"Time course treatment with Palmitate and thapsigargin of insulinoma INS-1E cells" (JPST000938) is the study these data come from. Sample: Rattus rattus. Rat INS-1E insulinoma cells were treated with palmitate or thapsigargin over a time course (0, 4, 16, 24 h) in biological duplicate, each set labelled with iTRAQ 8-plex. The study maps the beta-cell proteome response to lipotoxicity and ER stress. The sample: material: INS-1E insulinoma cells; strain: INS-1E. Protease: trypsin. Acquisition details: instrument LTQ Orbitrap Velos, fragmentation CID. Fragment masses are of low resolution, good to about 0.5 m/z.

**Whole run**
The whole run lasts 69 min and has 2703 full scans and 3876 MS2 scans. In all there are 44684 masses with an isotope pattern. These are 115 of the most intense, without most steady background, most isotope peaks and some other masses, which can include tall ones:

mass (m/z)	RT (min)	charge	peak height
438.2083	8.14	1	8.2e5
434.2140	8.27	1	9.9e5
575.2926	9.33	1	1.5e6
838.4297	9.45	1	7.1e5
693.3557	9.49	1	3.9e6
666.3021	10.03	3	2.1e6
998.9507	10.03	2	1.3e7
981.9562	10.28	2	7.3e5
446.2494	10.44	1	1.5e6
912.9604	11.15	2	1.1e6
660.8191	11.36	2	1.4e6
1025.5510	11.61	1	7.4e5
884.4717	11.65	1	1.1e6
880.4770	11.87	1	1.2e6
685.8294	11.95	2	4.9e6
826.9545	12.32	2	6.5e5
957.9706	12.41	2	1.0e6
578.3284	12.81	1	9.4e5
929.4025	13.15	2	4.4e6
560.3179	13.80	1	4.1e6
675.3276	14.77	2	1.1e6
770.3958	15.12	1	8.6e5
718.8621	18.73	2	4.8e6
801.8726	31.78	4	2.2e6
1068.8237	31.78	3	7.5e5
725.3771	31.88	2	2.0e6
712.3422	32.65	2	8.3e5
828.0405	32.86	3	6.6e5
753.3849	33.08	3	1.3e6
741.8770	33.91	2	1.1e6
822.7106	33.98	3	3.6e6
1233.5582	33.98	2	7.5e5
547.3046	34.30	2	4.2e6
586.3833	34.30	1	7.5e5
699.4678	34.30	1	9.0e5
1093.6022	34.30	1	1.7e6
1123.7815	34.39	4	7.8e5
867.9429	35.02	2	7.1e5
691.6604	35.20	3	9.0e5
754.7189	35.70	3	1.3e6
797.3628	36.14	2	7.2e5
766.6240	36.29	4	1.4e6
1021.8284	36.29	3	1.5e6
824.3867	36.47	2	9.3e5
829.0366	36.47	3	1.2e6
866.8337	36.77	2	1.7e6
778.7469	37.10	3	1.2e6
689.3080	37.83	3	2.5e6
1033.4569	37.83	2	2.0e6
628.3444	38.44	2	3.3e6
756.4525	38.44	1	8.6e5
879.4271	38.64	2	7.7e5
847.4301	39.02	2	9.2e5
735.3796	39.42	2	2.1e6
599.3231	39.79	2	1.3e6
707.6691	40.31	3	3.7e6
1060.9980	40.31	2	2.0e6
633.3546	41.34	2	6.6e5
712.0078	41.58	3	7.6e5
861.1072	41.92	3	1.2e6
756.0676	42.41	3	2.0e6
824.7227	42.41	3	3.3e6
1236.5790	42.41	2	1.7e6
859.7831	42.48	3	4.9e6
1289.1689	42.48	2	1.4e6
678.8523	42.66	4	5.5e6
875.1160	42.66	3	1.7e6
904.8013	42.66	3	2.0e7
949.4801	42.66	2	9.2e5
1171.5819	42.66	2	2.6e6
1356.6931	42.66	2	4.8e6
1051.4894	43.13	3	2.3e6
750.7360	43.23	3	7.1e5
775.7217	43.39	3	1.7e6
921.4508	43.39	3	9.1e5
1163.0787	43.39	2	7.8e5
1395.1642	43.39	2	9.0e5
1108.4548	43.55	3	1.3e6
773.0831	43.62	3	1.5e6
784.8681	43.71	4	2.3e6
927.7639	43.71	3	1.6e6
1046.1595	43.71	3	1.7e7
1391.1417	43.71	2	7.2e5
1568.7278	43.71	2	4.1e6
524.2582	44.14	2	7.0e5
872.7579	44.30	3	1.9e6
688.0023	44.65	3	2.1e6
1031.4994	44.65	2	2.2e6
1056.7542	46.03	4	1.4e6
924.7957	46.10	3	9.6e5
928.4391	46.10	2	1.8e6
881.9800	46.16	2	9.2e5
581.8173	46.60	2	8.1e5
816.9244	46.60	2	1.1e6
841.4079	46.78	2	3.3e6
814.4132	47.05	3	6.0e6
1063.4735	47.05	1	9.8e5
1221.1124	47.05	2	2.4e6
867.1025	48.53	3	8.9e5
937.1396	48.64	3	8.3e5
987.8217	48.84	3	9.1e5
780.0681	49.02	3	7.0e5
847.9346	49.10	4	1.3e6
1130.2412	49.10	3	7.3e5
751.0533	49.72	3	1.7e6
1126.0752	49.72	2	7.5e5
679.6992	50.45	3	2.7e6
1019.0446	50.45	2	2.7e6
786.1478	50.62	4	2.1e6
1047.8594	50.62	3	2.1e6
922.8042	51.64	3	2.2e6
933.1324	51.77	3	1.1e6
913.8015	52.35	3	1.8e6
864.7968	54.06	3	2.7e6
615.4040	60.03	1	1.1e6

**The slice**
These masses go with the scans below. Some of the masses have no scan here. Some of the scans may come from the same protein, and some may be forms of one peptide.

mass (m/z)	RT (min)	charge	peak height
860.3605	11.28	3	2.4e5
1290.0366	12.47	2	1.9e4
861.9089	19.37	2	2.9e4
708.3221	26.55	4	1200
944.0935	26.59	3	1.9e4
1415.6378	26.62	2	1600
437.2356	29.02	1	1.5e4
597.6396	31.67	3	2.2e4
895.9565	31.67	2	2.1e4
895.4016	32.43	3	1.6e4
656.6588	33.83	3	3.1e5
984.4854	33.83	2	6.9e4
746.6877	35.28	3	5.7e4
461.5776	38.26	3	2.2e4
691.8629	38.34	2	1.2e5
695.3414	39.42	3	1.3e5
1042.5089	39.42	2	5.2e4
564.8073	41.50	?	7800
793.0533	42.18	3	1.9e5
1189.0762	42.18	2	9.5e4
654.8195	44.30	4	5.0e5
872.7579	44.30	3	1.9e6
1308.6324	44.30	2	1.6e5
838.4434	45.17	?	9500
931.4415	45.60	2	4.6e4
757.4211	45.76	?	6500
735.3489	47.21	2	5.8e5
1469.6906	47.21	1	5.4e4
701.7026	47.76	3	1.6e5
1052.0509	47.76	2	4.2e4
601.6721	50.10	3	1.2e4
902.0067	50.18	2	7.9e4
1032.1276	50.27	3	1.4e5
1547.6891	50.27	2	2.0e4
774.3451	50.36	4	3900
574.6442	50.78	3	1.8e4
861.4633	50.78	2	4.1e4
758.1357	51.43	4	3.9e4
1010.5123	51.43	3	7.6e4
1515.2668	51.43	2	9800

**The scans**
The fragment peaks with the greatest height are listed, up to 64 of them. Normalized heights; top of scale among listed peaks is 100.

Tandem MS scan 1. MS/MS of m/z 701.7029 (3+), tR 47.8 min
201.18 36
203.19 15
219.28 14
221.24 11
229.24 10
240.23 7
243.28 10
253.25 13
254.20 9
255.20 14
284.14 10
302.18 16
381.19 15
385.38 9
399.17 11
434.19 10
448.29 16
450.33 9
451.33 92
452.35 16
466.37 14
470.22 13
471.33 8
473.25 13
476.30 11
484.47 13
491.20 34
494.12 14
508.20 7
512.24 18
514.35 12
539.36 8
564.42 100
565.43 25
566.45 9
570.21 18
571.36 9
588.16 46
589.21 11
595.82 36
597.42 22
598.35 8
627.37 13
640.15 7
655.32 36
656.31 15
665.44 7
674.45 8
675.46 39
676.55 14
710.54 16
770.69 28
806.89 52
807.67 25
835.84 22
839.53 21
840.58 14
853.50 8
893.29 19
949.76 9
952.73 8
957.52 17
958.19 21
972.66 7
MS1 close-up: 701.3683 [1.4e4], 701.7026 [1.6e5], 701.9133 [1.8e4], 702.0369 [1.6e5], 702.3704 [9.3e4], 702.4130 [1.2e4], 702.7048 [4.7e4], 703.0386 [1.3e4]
Suggested sequence: [+42.0106]-M[+15.9949]EDGPLPDLRDIELK[+304.2054]
Match confidence: 99%
From: Leucine rich adaptor protein 1-like (Lurap1l, Q5BJW5, Rattus norvegicus)
Labelled peaks:
434.19	b3
448.29	b8-H2O^2
451.33	y1
452.35	y1 M+1
491.20	b4
539.36	y6^2
564.42	y2
565.43	y2 M+1
570.21	b5-H2O
571.36	b5-H2O M+1
588.16	b5
589.21	b5 M+1
595.82	y7^2 or y13^3
675.46	y3-H2O
676.55	y3-H2O M+1
770.69	b13^2
806.89	y11^2
835.84	y12^2
893.29	y13^2
957.52	y14^2

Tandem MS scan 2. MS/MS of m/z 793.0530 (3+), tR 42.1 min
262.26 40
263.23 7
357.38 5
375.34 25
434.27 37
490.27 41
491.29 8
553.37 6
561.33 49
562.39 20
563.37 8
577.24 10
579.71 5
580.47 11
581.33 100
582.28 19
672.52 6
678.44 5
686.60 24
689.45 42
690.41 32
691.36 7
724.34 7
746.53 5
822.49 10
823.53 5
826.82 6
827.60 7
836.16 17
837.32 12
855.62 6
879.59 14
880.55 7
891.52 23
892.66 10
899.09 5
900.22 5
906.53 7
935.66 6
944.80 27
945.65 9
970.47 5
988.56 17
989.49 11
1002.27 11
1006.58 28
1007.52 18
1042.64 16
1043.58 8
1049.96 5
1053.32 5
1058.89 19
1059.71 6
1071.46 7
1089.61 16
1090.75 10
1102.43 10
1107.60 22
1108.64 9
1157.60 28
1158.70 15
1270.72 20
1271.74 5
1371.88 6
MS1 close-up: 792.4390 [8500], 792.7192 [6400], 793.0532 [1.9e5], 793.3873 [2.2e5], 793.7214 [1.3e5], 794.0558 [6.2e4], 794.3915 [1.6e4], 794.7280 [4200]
Suggested sequence: [+304.2054]-EFPGSGYDLTDTTQADLSR
Match confidence: 99%
From: Leucine rich repeats and calponin homology domain containing 2 (Lrch2, A0ABK0LZI9, Rattus norvegicus)
Labelled peaks:
262.26	y2
357.38	y3-H2O
375.34	y3
434.27	b1
490.27	y4
491.29	y4 M+1
553.37	a2
561.33	y5
562.39	y5 M+1
581.33	b2
582.28	b2 M+1
678.44	b3
686.60	b10^2
689.45	y6
822.49	b5
823.53	b5 M+1
836.16	b13-H2O^2
879.59	b6
880.55	b6 M+1
891.52	y8
892.66	y8 M+1
899.09	y17^2
900.22	b14-H2O^2
935.66	b15-H2O^2
944.80	b15^2
988.56	y9-H2O
989.49	y9-H2O M+1
1002.27	b16^2
1006.58	y9
1007.52	y9 M+1
1042.64	b7
1043.58	b7 M+1
1058.89	b17^2
1089.61	y10-H2O
1090.75	y10-H2O M+1
1102.43	b18^2
1107.60	y10
1108.64	y10 M+1
1157.60	b8
1158.70	b8 M+1
1270.72	b9
1271.74	b9 M+1
1371.88	b10

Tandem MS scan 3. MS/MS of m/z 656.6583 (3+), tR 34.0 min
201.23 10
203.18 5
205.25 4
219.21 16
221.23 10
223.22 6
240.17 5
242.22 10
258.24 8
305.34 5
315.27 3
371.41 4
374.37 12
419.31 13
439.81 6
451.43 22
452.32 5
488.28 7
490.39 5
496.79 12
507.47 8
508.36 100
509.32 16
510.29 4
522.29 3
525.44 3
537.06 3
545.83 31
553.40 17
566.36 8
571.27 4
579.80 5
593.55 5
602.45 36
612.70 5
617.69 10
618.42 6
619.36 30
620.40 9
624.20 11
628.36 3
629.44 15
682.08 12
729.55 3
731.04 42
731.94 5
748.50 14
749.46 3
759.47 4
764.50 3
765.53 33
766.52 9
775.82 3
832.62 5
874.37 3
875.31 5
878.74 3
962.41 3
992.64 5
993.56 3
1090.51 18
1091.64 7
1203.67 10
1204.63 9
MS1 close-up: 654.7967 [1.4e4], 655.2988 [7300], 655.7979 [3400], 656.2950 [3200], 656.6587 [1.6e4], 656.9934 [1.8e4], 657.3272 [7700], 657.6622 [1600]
Suggested sequence: [+304.2054]-NFS[+79.9663]DNQLQEGK[+304.2054]
Match confidence: 98%
From: Transgelin-2 (Tagln2, Q5XFX0, Rattus norvegicus)
Labelled peaks:
419.31	b1
439.81	y5^2
451.43	y1
452.32	y1 M+1
490.39	y2-H2O
496.79	b6-H3PO4^2
508.36	y2
509.32	y2 M+1
545.83	b6^2
553.40	b7-H3PO4^2
566.36	b2
602.45	b7^2
617.69	b8-H3PO4^2
618.42	y8^2
624.20	precursor-H3PO4^3
682.08	b9-H3PO4^2
731.04	b9^2
748.50	y4-NH3
749.46	y4-NH3 M+1
759.47	b10^2
765.53	y4
766.52	y4 M+1
962.41	b5
992.64	b6-H3PO4
993.56	b6-H3PO4 M+1
1090.51	b6
1091.64	b6 M+1
1203.67	b7

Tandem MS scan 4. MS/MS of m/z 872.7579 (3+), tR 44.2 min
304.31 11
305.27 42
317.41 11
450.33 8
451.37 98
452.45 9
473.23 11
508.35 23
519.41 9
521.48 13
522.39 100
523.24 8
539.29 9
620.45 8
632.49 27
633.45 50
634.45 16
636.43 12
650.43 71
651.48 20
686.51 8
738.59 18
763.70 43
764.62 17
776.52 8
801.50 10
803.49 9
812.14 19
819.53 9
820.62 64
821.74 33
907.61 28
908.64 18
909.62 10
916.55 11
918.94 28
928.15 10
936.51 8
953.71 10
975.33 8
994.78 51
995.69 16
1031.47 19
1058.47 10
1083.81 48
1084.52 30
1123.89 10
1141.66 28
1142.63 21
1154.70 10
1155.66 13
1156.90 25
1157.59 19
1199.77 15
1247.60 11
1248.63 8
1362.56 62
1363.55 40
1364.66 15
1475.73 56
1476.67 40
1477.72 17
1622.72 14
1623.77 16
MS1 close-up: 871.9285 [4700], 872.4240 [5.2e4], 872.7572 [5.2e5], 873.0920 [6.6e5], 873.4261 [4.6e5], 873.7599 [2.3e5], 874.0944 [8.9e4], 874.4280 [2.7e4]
Suggested sequence: [+304.2054]-SM[+15.9949]FDDDTDDIFSSGLQAK[+304.2054]
Match confidence: 99%
From: WASH complex subunit 2 (Washc2, Q80X08, Rattus norvegicus)
Labelled peaks:
451.37	y1
452.45	y1 M+1
522.39	y2
523.24	y2 M+1
539.29	b2
632.49	y3-H2O
633.45	y3-NH3
634.45	y3-NH3 M+1
650.43	y3
651.48	y3 M+1
686.51	b3
738.59	b10^2
763.70	y4
764.62	y4 M+1
801.50	b4
812.14	b11^2
820.62	y5
821.74	y5 M+1
907.61	y6
916.55	b5
994.78	y7
995.69	y7 M+1
1031.47	b6
1083.81	b17^2
1141.66	y8
1142.63	y8 M+1
1247.60	b8
1248.63	b8 M+1
1362.56	b9
1363.55	b9 M+1
1475.73	b10
1476.67	b10 M+1
1622.72	b11
1623.77	b11 M+1

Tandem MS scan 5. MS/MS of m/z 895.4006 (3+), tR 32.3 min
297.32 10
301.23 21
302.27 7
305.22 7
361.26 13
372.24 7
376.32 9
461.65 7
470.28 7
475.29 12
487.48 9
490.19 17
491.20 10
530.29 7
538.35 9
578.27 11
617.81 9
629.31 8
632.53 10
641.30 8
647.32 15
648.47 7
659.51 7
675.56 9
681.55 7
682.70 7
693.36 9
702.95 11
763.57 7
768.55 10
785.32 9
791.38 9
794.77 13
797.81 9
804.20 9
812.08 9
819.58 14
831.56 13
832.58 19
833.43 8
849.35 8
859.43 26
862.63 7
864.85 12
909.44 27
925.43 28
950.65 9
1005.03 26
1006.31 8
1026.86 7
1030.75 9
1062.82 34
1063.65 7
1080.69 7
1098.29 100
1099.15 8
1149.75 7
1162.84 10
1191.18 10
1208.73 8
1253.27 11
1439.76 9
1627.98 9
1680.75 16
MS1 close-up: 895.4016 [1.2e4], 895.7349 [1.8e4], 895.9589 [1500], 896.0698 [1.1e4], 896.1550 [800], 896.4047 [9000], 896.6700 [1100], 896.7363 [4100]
Suggested sequence: [+42.0106]-M[+15.9949]NGEADC[+57.0215]PTDLEM[+15.9949]AAPK[+304.2054]GQDR
Match confidence: 99%
From: Nucleolar transcription factor 1 (Ubtf, P25977, Rattus norvegicus)
Labelled peaks:
361.26	b3
475.29	y4
490.19	b4
538.35	y7^2
702.95	y10-H2O^2 or y16-H2O^3
768.55	y11^2
794.77	y19^3
925.43	y14^2
1005.03	y15^2
1062.82	y16^2
1098.29	y17^2
1162.84	y18^2
1191.18	y19^2
1680.75	b15

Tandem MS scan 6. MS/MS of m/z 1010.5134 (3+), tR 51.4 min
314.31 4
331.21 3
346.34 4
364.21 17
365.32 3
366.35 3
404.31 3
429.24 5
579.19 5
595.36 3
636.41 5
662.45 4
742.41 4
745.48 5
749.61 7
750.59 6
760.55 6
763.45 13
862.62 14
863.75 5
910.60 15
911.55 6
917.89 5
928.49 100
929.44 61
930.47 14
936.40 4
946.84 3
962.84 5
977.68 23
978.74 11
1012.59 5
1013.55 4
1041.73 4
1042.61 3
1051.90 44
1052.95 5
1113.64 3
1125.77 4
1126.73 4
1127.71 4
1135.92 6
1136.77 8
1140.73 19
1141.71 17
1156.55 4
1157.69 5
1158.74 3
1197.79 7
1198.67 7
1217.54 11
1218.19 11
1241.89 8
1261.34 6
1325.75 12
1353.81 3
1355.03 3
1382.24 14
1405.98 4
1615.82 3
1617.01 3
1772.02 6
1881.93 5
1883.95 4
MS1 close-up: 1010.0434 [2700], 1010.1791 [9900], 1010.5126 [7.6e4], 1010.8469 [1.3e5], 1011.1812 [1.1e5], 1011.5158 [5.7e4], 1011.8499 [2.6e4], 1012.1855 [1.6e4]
Suggested sequence: [+304.2054]-SEDILDYGPFK[+304.2054]DIPAYSQDTF
Match confidence: 99%
From: Dolichyl-diphosphooligosaccharide--protein glycosyltransferase subunit 1 (Rpn1, P07153, Rattus norvegicus)
Labelled peaks:
364.21	y3-H2O or a1
636.41	b3
742.41	y6-H2O
749.61	b4
760.55	y6
862.62	b5
863.75	b5 M+1
910.60	y8-H2O
928.49	y8
929.44	y8 M+1
977.68	b6
978.74	b6 M+1
1041.73	y9
1051.90	b13^2
1135.92	b15^2
1140.73	b7
1141.71	b7 M+1
1156.55	y10
1217.54	b16^2
1382.24	b19^2

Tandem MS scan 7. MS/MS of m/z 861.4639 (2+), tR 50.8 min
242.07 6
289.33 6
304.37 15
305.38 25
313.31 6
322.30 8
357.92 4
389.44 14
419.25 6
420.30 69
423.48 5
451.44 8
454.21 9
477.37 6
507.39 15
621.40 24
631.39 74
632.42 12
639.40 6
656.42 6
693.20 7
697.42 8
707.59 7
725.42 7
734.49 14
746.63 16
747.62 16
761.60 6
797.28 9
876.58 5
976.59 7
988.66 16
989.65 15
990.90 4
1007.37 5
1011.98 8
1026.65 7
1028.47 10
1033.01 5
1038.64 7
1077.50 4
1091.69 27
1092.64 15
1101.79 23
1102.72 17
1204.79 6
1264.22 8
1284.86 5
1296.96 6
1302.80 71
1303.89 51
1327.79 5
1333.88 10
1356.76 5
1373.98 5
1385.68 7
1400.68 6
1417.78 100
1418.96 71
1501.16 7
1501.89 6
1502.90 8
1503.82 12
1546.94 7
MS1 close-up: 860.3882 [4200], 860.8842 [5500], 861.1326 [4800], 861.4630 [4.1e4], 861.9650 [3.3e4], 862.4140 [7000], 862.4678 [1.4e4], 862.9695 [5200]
Suggested sequence: [+304.2054]-N[+0.9840]SNILEDLETLR
Match confidence: 95%
From: Coatomer subunit delta (Arcn1, Q66H80, Rattus norvegicus)
Labelled peaks:
389.44	y3
420.30	b1
507.39	b2
621.40	b3
631.39	y5
632.42	y5 M+1
734.49	b4
746.63	y6
976.59	b6
988.66	y8
1091.69	b7
1092.64	b7 M+1
1101.79	y9
1102.72	y9 M+1
1204.79	b8
1284.86	y11-H2O
1302.80	y11
1303.89	y11 M+1
1333.88	b9
1417.78	b10-NH3
1418.96	b10-NH3 M+1

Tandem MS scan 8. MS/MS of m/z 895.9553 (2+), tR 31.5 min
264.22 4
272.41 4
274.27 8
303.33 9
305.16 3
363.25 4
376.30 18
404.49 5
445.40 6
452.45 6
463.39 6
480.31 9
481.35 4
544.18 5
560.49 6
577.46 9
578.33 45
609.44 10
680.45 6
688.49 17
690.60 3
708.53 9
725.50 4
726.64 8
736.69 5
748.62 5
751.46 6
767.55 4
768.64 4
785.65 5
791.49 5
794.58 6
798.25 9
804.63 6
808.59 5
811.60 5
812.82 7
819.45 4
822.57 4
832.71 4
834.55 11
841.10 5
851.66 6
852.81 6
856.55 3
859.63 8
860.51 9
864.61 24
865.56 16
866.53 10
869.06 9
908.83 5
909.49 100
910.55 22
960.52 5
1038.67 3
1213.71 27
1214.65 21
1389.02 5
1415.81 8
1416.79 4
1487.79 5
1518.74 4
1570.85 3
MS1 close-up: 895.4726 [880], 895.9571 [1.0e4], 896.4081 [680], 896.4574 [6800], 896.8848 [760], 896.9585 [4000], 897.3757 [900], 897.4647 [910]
Suggested sequence: [+304.2054]-ASN[+0.9840]SEDPPSVVEVR
Match confidence: 98%
From: Dipeptidyl peptidase 2 (Dpp7, Q9EPB1, Rattus norvegicus)
Labelled peaks:
274.27	y2
376.30	b1
445.40	b2-H2O
463.39	b2
560.49	b3-H2O
578.33	b3
688.49	y6
708.53	y13^2
767.55	y7-H2O
785.65	y7
794.58	b5
864.61	y8-H2O
909.49	b6
910.55	b6 M+1
1213.71	y11
1214.65	y11 M+1
1415.81	y13
1416.79	y13 M+1

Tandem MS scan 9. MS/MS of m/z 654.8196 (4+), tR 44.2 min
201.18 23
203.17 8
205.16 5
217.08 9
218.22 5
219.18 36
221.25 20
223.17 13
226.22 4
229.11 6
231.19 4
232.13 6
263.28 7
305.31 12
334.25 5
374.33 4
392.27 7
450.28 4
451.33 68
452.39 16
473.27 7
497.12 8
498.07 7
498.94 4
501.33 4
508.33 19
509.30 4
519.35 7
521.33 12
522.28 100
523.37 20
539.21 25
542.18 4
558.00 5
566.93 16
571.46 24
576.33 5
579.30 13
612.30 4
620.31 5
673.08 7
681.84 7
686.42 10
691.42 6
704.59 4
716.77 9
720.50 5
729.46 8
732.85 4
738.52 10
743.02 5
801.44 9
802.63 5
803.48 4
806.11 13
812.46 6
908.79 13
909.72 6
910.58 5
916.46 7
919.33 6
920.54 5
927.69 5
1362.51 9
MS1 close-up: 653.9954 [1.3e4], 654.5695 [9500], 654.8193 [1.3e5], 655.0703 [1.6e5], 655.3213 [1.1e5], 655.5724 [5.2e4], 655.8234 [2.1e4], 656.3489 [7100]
Same neutral mass as scan 4, in a different charge state and at about the same time. Shared peaks include that scan's b2, b3, b4, b5, b9, b10^2, y1 and y2.
Suggested sequence: [+304.2054]-SM[+15.9949]FDDDTDDIFSSGLQAK[+304.2054]
Match confidence: 99%
From: WASH complex subunit 2 (Washc2, Q80X08, Rattus norvegicus)
Labelled peaks:
226.22	y1^2
392.27	b1
451.33	y1
452.39	y1 M+1
521.33	b2-H2O
522.28	y2
523.37	y2 M+1
539.21	b2
566.93	b7^2
571.46	y8^2
681.84	b9^2
686.42	b3
729.46	b10-H2O^2
738.52	b10^2
743.02	y11^2
801.44	b4
802.63	b4 M+1
908.79	y14^2
916.46	b5
1362.51	b9

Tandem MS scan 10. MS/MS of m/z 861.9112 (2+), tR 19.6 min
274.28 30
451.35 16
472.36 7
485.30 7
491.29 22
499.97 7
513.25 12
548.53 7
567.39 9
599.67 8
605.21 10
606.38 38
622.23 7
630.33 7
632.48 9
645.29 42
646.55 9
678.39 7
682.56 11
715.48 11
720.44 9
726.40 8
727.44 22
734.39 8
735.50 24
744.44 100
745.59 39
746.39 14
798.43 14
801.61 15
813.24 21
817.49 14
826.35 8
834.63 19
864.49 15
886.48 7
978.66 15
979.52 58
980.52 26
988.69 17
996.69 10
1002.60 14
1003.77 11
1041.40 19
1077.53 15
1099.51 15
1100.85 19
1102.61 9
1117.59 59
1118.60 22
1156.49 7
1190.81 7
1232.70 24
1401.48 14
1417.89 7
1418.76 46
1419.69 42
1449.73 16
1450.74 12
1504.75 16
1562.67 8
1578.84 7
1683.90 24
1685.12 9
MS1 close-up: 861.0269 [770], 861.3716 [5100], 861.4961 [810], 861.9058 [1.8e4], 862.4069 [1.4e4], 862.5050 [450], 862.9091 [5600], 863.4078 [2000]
Suggested sequence: [+304.2054]-GEDEEDNNLEVR
Match confidence: 99%
From: Dolichyl-diphosphooligosaccharide--protein glycosyltransferase subunit 1 (Rpn1, P07153, Rattus norvegicus)
Labelled peaks:
274.28	y2
491.29	b2
606.38	b3
630.33	y5
726.40	y6-H2O
727.44	y6-NH3
735.50	b4
744.44	y6
745.59	y6 M+1
864.49	b5
979.52	b6
980.52	b6 M+1
988.69	y8
1099.51	y9-H2O
1117.59	y9
1118.60	y9 M+1
1232.70	y10
1449.73	b10
1450.74	b10 M+1

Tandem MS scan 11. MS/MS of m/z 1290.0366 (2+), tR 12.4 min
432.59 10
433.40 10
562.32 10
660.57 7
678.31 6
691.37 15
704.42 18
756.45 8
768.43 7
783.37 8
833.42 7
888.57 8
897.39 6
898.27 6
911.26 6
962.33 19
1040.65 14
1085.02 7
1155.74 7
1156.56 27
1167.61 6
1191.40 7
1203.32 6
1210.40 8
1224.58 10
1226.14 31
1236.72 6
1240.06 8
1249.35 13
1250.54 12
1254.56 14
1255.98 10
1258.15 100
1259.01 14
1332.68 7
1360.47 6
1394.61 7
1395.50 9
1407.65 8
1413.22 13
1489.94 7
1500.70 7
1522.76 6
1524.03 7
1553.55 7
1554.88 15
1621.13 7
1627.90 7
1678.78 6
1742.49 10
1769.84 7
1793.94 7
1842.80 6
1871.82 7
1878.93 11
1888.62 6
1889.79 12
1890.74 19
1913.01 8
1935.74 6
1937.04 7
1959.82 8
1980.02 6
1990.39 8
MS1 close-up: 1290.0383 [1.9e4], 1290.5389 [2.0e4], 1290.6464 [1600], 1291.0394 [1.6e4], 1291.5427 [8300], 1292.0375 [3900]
Suggested sequence: [+304.2054]-QEEM[+15.9949]NSQQEEEEM[+15.9949]ETDTR
Match confidence: 90%
From: Splicing factor 3b, subunit 2 (Predicted), isoform CRA_a (Sf3b2, A6HZ38, Rattus norvegicus)
Labelled peaks:
433.40	b1
562.32	b2
691.37	b3
768.43	y6
897.39	y7
1167.61	b7
1394.61	y11-H2O
1395.50	y11-NH3
1407.65	b9-NH3
1522.76	y12-H2O
1553.55	b10
1793.94	b12-H2O
1871.82	y15-NH3
1888.62	y15

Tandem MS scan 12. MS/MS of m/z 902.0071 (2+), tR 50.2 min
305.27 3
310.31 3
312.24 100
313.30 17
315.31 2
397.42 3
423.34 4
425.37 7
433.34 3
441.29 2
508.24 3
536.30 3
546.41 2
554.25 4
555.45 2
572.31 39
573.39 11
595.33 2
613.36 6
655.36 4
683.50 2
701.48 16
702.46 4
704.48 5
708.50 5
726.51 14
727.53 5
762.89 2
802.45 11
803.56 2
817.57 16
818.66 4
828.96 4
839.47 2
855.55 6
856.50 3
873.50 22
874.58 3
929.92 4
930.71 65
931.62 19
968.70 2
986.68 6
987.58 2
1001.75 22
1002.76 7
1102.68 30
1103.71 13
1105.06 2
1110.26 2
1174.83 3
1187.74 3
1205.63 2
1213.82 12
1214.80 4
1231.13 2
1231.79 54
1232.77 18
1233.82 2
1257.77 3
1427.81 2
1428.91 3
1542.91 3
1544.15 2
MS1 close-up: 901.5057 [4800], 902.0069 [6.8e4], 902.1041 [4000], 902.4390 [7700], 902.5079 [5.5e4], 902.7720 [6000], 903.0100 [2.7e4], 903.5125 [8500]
Suggested sequence: [+304.2054]-QLSALIATEPVDIE
Match confidence: 99%
From: Coiled-coil domain-containing protein 91 (Ccdc91, Q6AY97, Rattus norvegicus)
Labelled peaks:
433.34	b1
546.41	b2
554.25	y5-H2O
572.31	y5
573.39	y5 M+1
701.48	y6
702.46	y6 M+1
704.48	b4
802.45	y7
803.56	y7 M+1
817.57	b5
818.66	b5 M+1
855.55	y8-H2O
856.50	y8-H2O M+1
873.50	y8
874.58	y8 M+1
930.71	b6
931.62	b6 M+1
986.68	y9
987.58	y9 M+1
1001.75	b7
1002.76	b7 M+1
1102.68	b8
1103.71	b8 M+1
1213.82	b9-H2O
1231.79	b9
1232.77	b9 M+1
1257.77	y12
1427.81	b11
1542.91	b12

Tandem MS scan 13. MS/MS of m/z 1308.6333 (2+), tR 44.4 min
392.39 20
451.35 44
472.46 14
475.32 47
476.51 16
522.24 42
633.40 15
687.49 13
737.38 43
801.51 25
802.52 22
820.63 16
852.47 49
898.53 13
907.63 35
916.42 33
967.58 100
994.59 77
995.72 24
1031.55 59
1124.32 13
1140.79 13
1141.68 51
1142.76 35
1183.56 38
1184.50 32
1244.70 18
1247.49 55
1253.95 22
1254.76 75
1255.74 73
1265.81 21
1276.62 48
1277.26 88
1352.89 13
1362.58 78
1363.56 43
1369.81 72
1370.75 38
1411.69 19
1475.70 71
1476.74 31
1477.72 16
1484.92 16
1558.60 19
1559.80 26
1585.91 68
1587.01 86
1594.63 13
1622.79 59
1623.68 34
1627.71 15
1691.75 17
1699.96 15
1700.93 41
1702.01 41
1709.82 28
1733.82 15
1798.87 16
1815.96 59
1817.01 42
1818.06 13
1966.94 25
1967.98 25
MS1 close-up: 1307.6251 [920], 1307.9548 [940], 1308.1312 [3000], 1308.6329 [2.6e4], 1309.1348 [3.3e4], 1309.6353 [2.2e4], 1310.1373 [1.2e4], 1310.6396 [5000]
The same neutral mass as scan 4, in a different charge state and at about the same time. The peaks in common include that scan's b9, b10, b11, y1, y5, y6, y7 and y8.
Suggested sequence: [+304.2054]-SM[+15.9949]FDDDTDDIFSSGLQAK[+304.2054]
Match confidence: 99%
From: WASH complex subunit 2 (Washc2, Q80X08, Rattus norvegicus)
Labelled peaks:
392.39	b1
451.35	y1
633.40	y3-NH3
801.51	b4
820.63	y5
898.53	b5-H2O
907.63	y6
916.42	b5
994.59	y7
995.72	y7 M+1
1031.55	b6
1141.68	y8
1142.76	y8 M+1
1247.49	b8
1254.76	y9
1255.74	y9 M+1
1362.58	b9
1363.56	b9 M+1
1369.81	y10
1370.75	y10 M+1
1475.70	b10
1476.74	b10 M+1
1484.92	y11
1585.91	y12
1622.79	b11
1623.68	b11 M+1
1691.75	b12-H2O
1700.93	y13
1702.01	y13 M+1
1709.82	b12
1798.87	y14-NH3
1815.96	y14
1817.01	y14 M+1
1966.94	b15
1967.98	b15 M+1

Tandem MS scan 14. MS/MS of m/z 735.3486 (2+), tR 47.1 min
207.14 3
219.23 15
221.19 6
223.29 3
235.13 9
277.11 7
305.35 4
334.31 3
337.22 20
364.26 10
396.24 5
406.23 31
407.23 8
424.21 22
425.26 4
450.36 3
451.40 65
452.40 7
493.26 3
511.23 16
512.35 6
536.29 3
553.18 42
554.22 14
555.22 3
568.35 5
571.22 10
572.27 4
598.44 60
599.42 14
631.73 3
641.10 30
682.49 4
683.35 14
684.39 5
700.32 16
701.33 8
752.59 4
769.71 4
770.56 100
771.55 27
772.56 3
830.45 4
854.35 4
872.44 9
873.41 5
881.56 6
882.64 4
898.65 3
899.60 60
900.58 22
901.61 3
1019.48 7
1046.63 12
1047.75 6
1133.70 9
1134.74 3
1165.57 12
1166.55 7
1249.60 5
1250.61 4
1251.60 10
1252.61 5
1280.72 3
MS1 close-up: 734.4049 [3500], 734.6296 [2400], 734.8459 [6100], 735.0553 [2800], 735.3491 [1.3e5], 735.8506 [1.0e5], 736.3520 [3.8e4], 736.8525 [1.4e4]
Suggested sequence: [+42.0106]-M[+15.9949]FSFEGDFK[+304.2054]
Match confidence: 99%
From: Ubiquitin-protein ligase E3C (Ube3c, D3ZHB7, Rattus norvegicus)
Labelled peaks:
337.22	b2
396.24	a3
406.23	b3-H2O
407.23	b3-H2O M+1
424.21	b3
425.26	b3 M+1
450.36	y5^2
451.40	y1
452.40	y1 M+1
571.22	b4
572.27	b4 M+1
598.44	y2
599.42	y2 M+1
641.10	y8^2
683.35	b5-NH3
684.39	b5-NH3 M+1
700.32	b5
701.33	b5 M+1
752.59	y4-H2O
770.56	y4
771.55	y4 M+1
854.35	b7-H2O
872.44	b7
873.41	b7 M+1
881.56	y5-H2O
882.64	y5-H2O M+1
899.60	y5
900.58	y5 M+1
1019.48	b8
1046.63	y6
1047.75	y6 M+1
1133.70	y7
1134.74	y7 M+1
1280.72	y8

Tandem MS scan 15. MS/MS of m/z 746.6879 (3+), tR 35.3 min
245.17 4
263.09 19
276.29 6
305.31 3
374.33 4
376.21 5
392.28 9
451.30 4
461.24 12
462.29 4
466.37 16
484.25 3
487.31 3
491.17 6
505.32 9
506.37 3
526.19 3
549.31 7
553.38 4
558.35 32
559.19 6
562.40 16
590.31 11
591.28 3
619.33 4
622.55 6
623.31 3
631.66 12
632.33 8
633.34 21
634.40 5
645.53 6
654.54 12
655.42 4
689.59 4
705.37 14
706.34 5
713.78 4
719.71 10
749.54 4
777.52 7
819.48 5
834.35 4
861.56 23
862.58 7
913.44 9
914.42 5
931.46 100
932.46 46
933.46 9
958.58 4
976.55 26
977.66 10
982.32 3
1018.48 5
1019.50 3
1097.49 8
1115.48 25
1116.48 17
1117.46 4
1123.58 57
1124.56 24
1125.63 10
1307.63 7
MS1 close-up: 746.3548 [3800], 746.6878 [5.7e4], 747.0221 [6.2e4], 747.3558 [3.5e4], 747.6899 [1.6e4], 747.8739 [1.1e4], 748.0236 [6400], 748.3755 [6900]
Suggested sequence: [+304.2054]-SLQDLDM[+15.9949]PSPEDEGQTR
Match confidence: 99%
From: Bromodomain containing 7 (Brd7, A0A0G2JTM7, Rattus norvegicus)
Labelled peaks:
276.29	y2
392.28	b1
461.24	y4
462.29	y4 M+1
466.37	y8^2
487.31	b2-H2O
505.32	b2
506.37	b2 M+1
549.31	y10-H2O^2
558.35	y10^2
562.40	b7^2
590.31	y5
591.28	y5 M+1
631.66	y11^2
633.34	b3
634.40	b3 M+1
645.53	b9-H2O^2
654.54	b9^2
705.37	y6
706.34	y6 M+1
834.35	y7
861.56	b5
862.58	b5 M+1
913.44	y8-H2O
931.46	y8
932.46	y8 M+1
958.58	b6-H2O
976.55	b6
977.66	b6 M+1
1018.48	y9
1019.50	y9 M+1
1097.49	y10-H2O
1115.48	y10
1116.48	y10 M+1
1123.58	b7
1124.56	b7 M+1
1307.63	b9

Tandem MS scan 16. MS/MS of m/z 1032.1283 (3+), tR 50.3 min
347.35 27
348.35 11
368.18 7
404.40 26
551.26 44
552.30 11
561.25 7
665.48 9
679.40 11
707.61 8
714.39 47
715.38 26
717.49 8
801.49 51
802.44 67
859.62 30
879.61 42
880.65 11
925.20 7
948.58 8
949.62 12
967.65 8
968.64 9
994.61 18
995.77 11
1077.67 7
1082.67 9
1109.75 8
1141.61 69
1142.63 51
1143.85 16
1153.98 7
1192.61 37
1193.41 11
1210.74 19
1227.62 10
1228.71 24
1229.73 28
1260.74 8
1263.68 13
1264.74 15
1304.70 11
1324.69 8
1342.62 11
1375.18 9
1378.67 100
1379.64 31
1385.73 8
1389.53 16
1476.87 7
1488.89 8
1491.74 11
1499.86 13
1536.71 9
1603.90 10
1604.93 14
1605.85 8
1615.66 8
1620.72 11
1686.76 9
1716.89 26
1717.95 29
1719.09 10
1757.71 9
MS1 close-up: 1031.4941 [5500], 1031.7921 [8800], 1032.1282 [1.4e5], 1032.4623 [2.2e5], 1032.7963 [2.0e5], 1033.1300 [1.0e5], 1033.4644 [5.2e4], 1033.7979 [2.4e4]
Suggested sequence: [+304.2054]-VGW[+31.9898]SIDFSC[+57.0215]SQLGEDEFSYGFDGR
Match confidence: 85%
From: Heterogeneous nuclear ribonucleoprotein U-like protein 2 (Hnrnpul2, A6HZV0, Rattus norvegicus)
Labelled peaks:
347.35	y3
404.40	b1
551.26	y5
552.30	y5 M+1
679.40	b3
714.39	y6
715.38	y6 M+1
801.49	y7
879.61	b5
880.65	b5 M+1
925.20	y16-H2O^2
948.58	y8
968.64	y17-H2O^2
994.61	b6
995.77	b6 M+1
1077.67	y9
1141.61	b7
1142.63	b7 M+1
1192.61	y10
1193.41	y10 M+1
1210.74	b8-H2O
1228.71	b8
1263.68	b19-H2O^2
1304.70	y11-NH3
1378.67	y12
1379.64	y12 M+1
1491.74	y13
1603.90	b11
1716.89	b12
1717.95	b12 M+1

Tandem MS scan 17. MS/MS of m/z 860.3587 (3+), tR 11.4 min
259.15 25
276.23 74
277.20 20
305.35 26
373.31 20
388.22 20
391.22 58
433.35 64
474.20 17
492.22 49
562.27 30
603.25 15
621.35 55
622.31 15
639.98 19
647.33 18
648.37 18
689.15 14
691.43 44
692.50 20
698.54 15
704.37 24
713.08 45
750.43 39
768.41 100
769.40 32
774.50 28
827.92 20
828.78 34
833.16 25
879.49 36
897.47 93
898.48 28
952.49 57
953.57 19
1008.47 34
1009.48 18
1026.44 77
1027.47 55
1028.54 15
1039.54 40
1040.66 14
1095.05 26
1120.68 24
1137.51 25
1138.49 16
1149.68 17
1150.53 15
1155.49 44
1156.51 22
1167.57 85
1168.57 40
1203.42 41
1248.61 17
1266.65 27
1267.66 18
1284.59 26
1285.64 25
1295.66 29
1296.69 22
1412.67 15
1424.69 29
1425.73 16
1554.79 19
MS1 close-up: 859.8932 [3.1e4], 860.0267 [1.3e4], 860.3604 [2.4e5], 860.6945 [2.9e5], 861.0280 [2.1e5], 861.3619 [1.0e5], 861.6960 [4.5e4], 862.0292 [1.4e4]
Same neutral mass as scan 11, in a different charge state. Shared peaks include that scan's b1, b2, b3, b7, y6 and y7.
Suggested sequence: [+304.2054]-QEEM[+15.9949]NSQQEEEEM[+15.9949]ETDTR
Match confidence: 99%
From: Splicing factor 3b, subunit 2 (Predicted), isoform CRA_a (Sf3b2, A6HZ38, Rattus norvegicus)
Labelled peaks:
259.15	y2-NH3
276.23	y2
373.31	y3-H2O
391.22	y3
433.35	b1
474.20	y4-H2O
492.22	y4
562.27	b2
603.25	y5-H2O
621.35	y5
622.31	y5 M+1
691.43	b3
692.50	b3 M+1
713.08	b9^2
768.41	y6
769.40	y6 M+1
833.16	b11-H2O^2
897.47	y7
898.48	y7 M+1
952.49	b5
953.57	b5 M+1
1008.47	y8-H2O
1026.44	y8
1027.47	y8 M+1
1039.54	b6
1040.66	b6 M+1
1095.05	b15^2
1137.51	y9-H2O
1138.49	y9-H2O M+1
1149.68	b7-H2O
1155.49	y9
1156.51	y9 M+1
1167.57	b7
1168.57	b7 M+1
1203.42	b17^2
1284.59	y10
1285.64	y10 M+1
1295.66	b8
1296.69	b8 M+1
1412.67	y11
1424.69	b9
1425.73	b9 M+1

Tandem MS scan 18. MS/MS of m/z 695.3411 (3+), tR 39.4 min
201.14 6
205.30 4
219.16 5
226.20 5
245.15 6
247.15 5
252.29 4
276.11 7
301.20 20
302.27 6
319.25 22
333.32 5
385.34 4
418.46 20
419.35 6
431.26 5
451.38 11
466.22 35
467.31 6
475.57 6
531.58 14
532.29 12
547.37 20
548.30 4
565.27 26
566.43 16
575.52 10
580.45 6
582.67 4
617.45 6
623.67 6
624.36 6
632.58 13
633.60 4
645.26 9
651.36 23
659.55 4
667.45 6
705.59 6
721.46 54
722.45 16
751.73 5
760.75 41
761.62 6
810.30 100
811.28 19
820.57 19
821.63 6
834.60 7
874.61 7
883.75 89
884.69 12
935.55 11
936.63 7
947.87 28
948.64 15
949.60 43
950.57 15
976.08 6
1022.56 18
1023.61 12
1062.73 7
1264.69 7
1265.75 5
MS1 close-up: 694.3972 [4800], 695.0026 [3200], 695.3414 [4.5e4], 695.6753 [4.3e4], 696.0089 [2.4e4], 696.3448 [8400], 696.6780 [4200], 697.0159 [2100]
Suggested sequence: [+304.2054]-LEGTEDLSDVRVM[+15.9949]QGD
Match confidence: 99%
From: Condensin complex subunit 2 (Ncaph, A0A8I5ZVL6, Rattus norvegicus)
Labelled peaks:
301.20	y3-H2O
319.25	y3
418.46	b1
419.35	b1 M+1
466.22	y4
467.31	y4 M+1
547.37	b2 or y5-H2O
565.27	y5
575.52	b8^2
705.59	b4
721.46	y6
722.45	y6 M+1
760.75	b11^2
810.30	b12^2
820.57	y7
821.63	y7 M+1
834.60	b5
874.61	b13-H2O^2
883.75	b13^2
935.55	y8
936.63	y8 M+1
947.87	b14^2
949.60	b6
950.57	b6 M+1
976.08	b15^2
1022.56	y9
1023.61	y9 M+1
1062.73	b7
1264.69	b9
1265.75	b9 M+1

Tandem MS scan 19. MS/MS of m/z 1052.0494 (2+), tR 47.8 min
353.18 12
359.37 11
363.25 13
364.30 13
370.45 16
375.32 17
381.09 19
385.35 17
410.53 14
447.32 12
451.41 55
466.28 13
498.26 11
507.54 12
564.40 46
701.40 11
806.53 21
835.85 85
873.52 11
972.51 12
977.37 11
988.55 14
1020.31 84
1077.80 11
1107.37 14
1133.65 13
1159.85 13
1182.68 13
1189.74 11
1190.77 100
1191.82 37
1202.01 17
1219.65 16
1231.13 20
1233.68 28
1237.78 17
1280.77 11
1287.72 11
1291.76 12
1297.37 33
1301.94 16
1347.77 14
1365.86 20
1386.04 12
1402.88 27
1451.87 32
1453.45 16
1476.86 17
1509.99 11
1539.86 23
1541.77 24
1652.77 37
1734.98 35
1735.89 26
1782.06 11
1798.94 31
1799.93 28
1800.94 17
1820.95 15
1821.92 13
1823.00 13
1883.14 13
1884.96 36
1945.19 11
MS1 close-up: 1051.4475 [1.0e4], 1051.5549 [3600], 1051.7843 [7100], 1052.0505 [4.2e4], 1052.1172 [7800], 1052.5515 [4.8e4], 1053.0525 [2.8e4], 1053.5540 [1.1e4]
Same neutral mass as scan 1, in a different charge state and at about the same time. The peaks in common include that scan's y1, y2 and y12^2.
Suggested sequence: [+42.0106]-M[+15.9949]EDGPLPDLRDIELK[+304.2054]
Match confidence: 99%
From: Leucine rich adaptor protein 1-like (Lurap1l, Q5BJW5, Rattus norvegicus)
Labelled peaks:
451.41	y1
564.40	y2
701.40	b6
806.53	y4
835.85	y12^2
1077.80	y6
1182.68	b10
1190.77	y7
1191.82	y7 M+1
1287.72	y8-H2O
1402.88	y9
1539.86	b13
1652.77	b14

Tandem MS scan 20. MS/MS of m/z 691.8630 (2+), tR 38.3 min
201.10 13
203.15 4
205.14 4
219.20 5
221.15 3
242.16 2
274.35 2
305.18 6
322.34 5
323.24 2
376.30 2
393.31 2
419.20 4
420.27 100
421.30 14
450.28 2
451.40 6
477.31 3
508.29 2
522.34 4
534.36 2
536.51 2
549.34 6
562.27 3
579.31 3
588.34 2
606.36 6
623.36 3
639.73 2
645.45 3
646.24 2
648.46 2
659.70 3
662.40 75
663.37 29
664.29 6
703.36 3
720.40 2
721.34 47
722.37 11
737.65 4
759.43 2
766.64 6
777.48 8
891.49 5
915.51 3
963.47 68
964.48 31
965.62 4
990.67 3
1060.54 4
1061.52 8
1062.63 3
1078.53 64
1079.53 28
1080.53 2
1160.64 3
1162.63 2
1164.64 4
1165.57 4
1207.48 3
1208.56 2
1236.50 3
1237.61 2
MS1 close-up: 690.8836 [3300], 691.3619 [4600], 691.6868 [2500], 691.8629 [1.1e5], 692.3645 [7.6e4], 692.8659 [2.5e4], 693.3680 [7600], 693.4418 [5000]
Suggested sequence: [+304.2054]-N[+0.9840]GEDLGVAFR
Match confidence: 98%
From: Heterogeneous nuclear ribonucleoprotein U-like protein 2 (Hnrnpul2, A6HZV0, Rattus norvegicus)
Labelled peaks:
305.18	y2-NH3
322.34	y2
376.30	y3-NH3
393.31	y3
420.27	b1
421.30	b1 M+1
477.31	b2
549.34	y5
588.34	b3-H2O
606.36	b3
645.45	y6-NH3
662.40	y6
663.37	y6 M+1
703.36	b4-H2O
721.34	b4
722.37	b4 M+1
759.43	y7-H2O
777.48	y7
891.49	b6
963.47	y9
964.48	y9 M+1
990.67	b7
1061.52	b8
1062.63	b8 M+1

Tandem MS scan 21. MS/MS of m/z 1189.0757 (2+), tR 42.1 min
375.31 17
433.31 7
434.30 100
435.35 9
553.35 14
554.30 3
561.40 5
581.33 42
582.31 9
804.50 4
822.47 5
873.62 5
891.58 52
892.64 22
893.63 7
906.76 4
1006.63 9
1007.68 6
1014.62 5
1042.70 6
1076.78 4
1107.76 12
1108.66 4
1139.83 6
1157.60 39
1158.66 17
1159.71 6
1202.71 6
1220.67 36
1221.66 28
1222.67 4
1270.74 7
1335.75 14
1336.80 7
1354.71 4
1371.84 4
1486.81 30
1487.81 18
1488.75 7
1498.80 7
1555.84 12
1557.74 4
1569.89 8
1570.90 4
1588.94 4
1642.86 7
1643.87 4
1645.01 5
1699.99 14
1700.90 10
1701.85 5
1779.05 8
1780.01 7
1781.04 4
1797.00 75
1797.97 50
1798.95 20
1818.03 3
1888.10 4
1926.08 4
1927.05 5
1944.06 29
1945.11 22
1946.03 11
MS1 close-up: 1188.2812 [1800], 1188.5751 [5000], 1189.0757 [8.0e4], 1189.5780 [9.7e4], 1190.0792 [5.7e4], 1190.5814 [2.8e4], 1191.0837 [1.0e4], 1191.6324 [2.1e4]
Same neutral mass as scan 2, at another charge and at about the same time. Recurring here: scan 2's b8, b9, b10, y3, y5, y8, y9 and y10.
Suggested sequence: [+304.2054]-EFPGSGYDLTDTTQADLSR
Match confidence: 99%
From: Leucine rich repeats and calponin homology domain containing 2 (Lrch2, A0ABK0LZI9, Rattus norvegicus)
Labelled peaks:
375.31	y3
434.30	b1
435.35	b1 M+1
553.35	a2
561.40	y5
581.33	b2
582.31	b2 M+1
804.50	b5-H2O
822.47	b5
873.62	y8-H2O
891.58	y8
892.64	y8 M+1
1006.63	y9
1007.68	y9 M+1
1014.62	a7
1042.70	b7
1107.76	y10
1108.66	y10 M+1
1157.60	b8
1158.66	b8 M+1
1202.71	y11-H2O
1220.67	y11
1221.66	y11 M+1
1270.74	b9
1335.75	y12
1336.80	y12 M+1
1371.84	b10
1486.81	b11
1487.81	b11 M+1
1498.80	y13
1555.84	y14
1569.89	b12-H2O
1570.90	b12-H2O M+1
1642.86	y15
1643.87	y15 M+1
1699.99	y16
1700.90	y16 M+1
1797.00	y17
1797.97	y17 M+1
1888.10	b15
1926.08	y18-H2O
1927.05	y18-NH3
1944.06	y18
1945.11	y18 M+1

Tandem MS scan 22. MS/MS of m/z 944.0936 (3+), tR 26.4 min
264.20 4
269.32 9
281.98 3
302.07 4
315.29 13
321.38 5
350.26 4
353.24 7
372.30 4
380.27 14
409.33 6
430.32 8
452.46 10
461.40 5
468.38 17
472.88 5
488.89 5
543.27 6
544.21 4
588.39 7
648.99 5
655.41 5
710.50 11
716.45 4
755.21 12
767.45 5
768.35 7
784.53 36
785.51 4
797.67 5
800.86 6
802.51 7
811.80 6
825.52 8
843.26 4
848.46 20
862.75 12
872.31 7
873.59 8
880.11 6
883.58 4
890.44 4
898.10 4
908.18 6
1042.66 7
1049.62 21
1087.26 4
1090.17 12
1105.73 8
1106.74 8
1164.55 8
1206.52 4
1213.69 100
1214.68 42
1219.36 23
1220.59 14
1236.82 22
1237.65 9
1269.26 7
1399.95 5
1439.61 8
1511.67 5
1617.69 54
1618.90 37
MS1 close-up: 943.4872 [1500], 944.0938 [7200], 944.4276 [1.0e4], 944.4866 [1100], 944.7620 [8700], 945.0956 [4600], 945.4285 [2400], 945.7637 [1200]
Suggested sequence: [+304.2054]-QTAQDPC[+57.0215]NPDSVPGC[+57.0215]DPGAAEPSR
Match confidence: 90%
From: tRNA (cytosine(34)-C(5))-methyltransferase (Nsun2, D4A3S8, Rattus norvegicus)
Labelled peaks:
588.39	b3-NH3
767.45	y8-NH3
784.53	y8
785.51	y8 M+1
848.46	b5
1049.62	y20^2
1105.73	b7
1213.69	y12
1214.68	y12 M+1
1219.36	b8
1236.82	b21^2
1617.69	b12

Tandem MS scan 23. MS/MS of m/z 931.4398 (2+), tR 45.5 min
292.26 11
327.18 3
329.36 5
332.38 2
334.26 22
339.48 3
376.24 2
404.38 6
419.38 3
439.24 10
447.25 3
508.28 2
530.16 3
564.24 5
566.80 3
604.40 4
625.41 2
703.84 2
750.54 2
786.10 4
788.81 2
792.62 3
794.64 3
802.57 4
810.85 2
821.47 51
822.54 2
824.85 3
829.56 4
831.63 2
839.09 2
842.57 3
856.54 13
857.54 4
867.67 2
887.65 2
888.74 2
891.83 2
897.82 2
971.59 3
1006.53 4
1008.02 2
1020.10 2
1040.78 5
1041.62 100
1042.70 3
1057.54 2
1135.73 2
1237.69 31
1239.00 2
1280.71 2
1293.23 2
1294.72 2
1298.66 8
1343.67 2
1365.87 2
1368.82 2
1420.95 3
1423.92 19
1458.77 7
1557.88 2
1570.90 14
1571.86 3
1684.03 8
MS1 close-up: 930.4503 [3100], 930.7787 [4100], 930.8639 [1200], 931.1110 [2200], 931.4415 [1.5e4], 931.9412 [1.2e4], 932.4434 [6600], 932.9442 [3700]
Suggested sequence: [+304.2054]-VC[+57.0215]YEGQPVGEFIC[+57.0215]
Match confidence: 99%
From: Glycerol-3-phosphate dehydrogenase [NAD(+)], cytoplasmic (Gpd1, O35077, Rattus norvegicus)
Labelled peaks:
292.26	y2
404.38	b1
439.24	y3
625.41	y5
821.47	y7
822.54	y7 M+1
856.54	b4
857.54	b4 M+1
1006.53	y9
1041.62	b6
1042.70	b6 M+1
1135.73	y10
1237.69	b8
1280.71	y11-H2O
1294.72	b9
1298.66	y11
1423.92	b10
1458.77	y12
1570.90	b11
1571.86	b11 M+1
1684.03	b12

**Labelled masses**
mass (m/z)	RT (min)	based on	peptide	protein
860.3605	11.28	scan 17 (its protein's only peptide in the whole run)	[+304.2054]-QEEM[+15.9949]NSQQEEEEM[+15.9949]ETDTR	Sf3b2 (rests on one peptide)
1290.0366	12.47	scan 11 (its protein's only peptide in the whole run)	[+304.2054]-QEEM[+15.9949]NSQQEEEEM[+15.9949]ETDTR	Sf3b2 (rests on one peptide)
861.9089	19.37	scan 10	[+304.2054]-GEDEEDNNLEVR	Rpn1
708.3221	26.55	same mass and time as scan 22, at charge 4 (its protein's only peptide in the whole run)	[+304.2054]-QTAQDPC[+57.0215]NPDSVPGC[+57.0215]DPGAAEPSR	Nsun2 (rests on one peptide)
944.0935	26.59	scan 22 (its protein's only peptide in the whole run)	[+304.2054]-QTAQDPC[+57.0215]NPDSVPGC[+57.0215]DPGAAEPSR	Nsun2 (rests on one peptide)
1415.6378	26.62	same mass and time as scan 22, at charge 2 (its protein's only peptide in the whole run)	[+304.2054]-QTAQDPC[+57.0215]NPDSVPGC[+57.0215]DPGAAEPSR	Nsun2 (rests on one peptide)
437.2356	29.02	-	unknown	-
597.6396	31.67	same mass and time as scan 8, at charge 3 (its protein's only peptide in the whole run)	[+304.2054]-ASN[+0.9840]SEDPPSVVEVR	Dpp7 (rests on one peptide)
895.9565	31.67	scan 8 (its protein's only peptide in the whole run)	[+304.2054]-ASN[+0.9840]SEDPPSVVEVR	Dpp7 (rests on one peptide)
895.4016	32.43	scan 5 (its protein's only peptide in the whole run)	[+42.0106]-M[+15.9949]NGEADC[+57.0215]PTDLEM[+15.9949]AAPK[+304.2054]GQDR	Ubtf (rests on one peptide)
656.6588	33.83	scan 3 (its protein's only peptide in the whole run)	[+304.2054]-NFS[+79.9663]DNQLQEGK[+304.2054]	Tagln2 (rests on one peptide)
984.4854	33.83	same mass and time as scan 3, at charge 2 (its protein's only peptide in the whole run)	[+304.2054]-NFS[+79.9663]DNQLQEGK[+304.2054]	Tagln2 (rests on one peptide)
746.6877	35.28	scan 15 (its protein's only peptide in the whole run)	[+304.2054]-SLQDLDM[+15.9949]PSPEDEGQTR	Brd7 (rests on one peptide)
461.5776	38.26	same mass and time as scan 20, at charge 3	[+304.2054]-N[+0.9840]GEDLGVAFR	Hnrnpul2
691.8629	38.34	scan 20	[+304.2054]-N[+0.9840]GEDLGVAFR	Hnrnpul2
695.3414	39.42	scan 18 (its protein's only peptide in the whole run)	[+304.2054]-LEGTEDLSDVRVM[+15.9949]QGD	Ncaph (rests on one peptide)
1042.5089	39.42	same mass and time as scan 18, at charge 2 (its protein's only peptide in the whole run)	[+304.2054]-LEGTEDLSDVRVM[+15.9949]QGD	Ncaph (rests on one peptide)
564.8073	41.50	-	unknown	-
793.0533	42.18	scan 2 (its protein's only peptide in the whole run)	[+304.2054]-EFPGSGYDLTDTTQADLSR	Lrch2 (rests on one peptide)
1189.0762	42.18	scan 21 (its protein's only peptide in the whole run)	[+304.2054]-EFPGSGYDLTDTTQADLSR	Lrch2 (rests on one peptide)
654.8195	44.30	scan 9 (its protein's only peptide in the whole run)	[+304.2054]-SM[+15.9949]FDDDTDDIFSSGLQAK[+304.2054]	Washc2 (rests on one peptide)
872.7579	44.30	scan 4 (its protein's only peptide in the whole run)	[+304.2054]-SM[+15.9949]FDDDTDDIFSSGLQAK[+304.2054]	Washc2 (rests on one peptide)
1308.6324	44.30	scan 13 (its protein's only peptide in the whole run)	[+304.2054]-SM[+15.9949]FDDDTDDIFSSGLQAK[+304.2054]	Washc2 (rests on one peptide)
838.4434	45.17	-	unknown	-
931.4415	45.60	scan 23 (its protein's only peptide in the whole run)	[+304.2054]-VC[+57.0215]YEGQPVGEFIC[+57.0215]	Gpd1 (rests on one peptide)
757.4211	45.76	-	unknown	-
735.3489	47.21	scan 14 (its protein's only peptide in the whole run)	[+42.0106]-M[+15.9949]FSFEGDFK[+304.2054]	Ube3c (rests on one peptide)
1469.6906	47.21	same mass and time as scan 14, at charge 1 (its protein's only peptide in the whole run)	[+42.0106]-M[+15.9949]FSFEGDFK[+304.2054]	Ube3c (rests on one peptide)
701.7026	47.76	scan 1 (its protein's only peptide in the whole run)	[+42.0106]-M[+15.9949]EDGPLPDLRDIELK[+304.2054]	Lurap1l (rests on one peptide)
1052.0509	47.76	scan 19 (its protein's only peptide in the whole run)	[+42.0106]-M[+15.9949]EDGPLPDLRDIELK[+304.2054]	Lurap1l (rests on one peptide)
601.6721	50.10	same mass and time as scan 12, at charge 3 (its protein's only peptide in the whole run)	[+304.2054]-QLSALIATEPVDIE	Ccdc91 (rests on one peptide)
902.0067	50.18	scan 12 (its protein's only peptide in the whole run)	[+304.2054]-QLSALIATEPVDIE	Ccdc91 (rests on one peptide)
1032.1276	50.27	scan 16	[+304.2054]-VGW[+31.9898]SIDFSC[+57.0215]SQLGEDEFSYGFDGR	Hnrnpul2
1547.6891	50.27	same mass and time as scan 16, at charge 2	[+304.2054]-VGW[+31.9898]SIDFSC[+57.0215]SQLGEDEFSYGFDGR	Hnrnpul2
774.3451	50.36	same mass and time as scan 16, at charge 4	[+304.2054]-VGW[+31.9898]SIDFSC[+57.0215]SQLGEDEFSYGFDGR	Hnrnpul2
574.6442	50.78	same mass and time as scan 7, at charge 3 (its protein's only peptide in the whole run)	[+304.2054]-N[+0.9840]SNILEDLETLR	Arcn1 (rests on one peptide)
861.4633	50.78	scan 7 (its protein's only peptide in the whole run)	[+304.2054]-N[+0.9840]SNILEDLETLR	Arcn1 (rests on one peptide)
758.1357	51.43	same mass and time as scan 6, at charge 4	[+304.2054]-SEDILDYGPFK[+304.2054]DIPAYSQDTF	Rpn1
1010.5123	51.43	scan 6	[+304.2054]-SEDILDYGPFK[+304.2054]DIPAYSQDTF	Rpn1
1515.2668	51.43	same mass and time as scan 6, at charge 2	[+304.2054]-SEDILDYGPFK[+304.2054]DIPAYSQDTF	Rpn1

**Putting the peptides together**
- Scans 6 and 10: 2 peptides of Dolichyl-diphosphooligosaccharide--protein glycosyltransferase subunit 1 (Rpn1, P07153, Rattus norvegicus). These scans cover residues 88-99 and 192-212 of its 605 residues.
- Scans 16 and 20: 2 peptides of Heterogeneous nuclear ribonucleoprotein U-like protein 2 (Hnrnpul2, A6HZV0, Rattus norvegicus). These scans cover residues 327-350 and 390-399 of its 758 residues.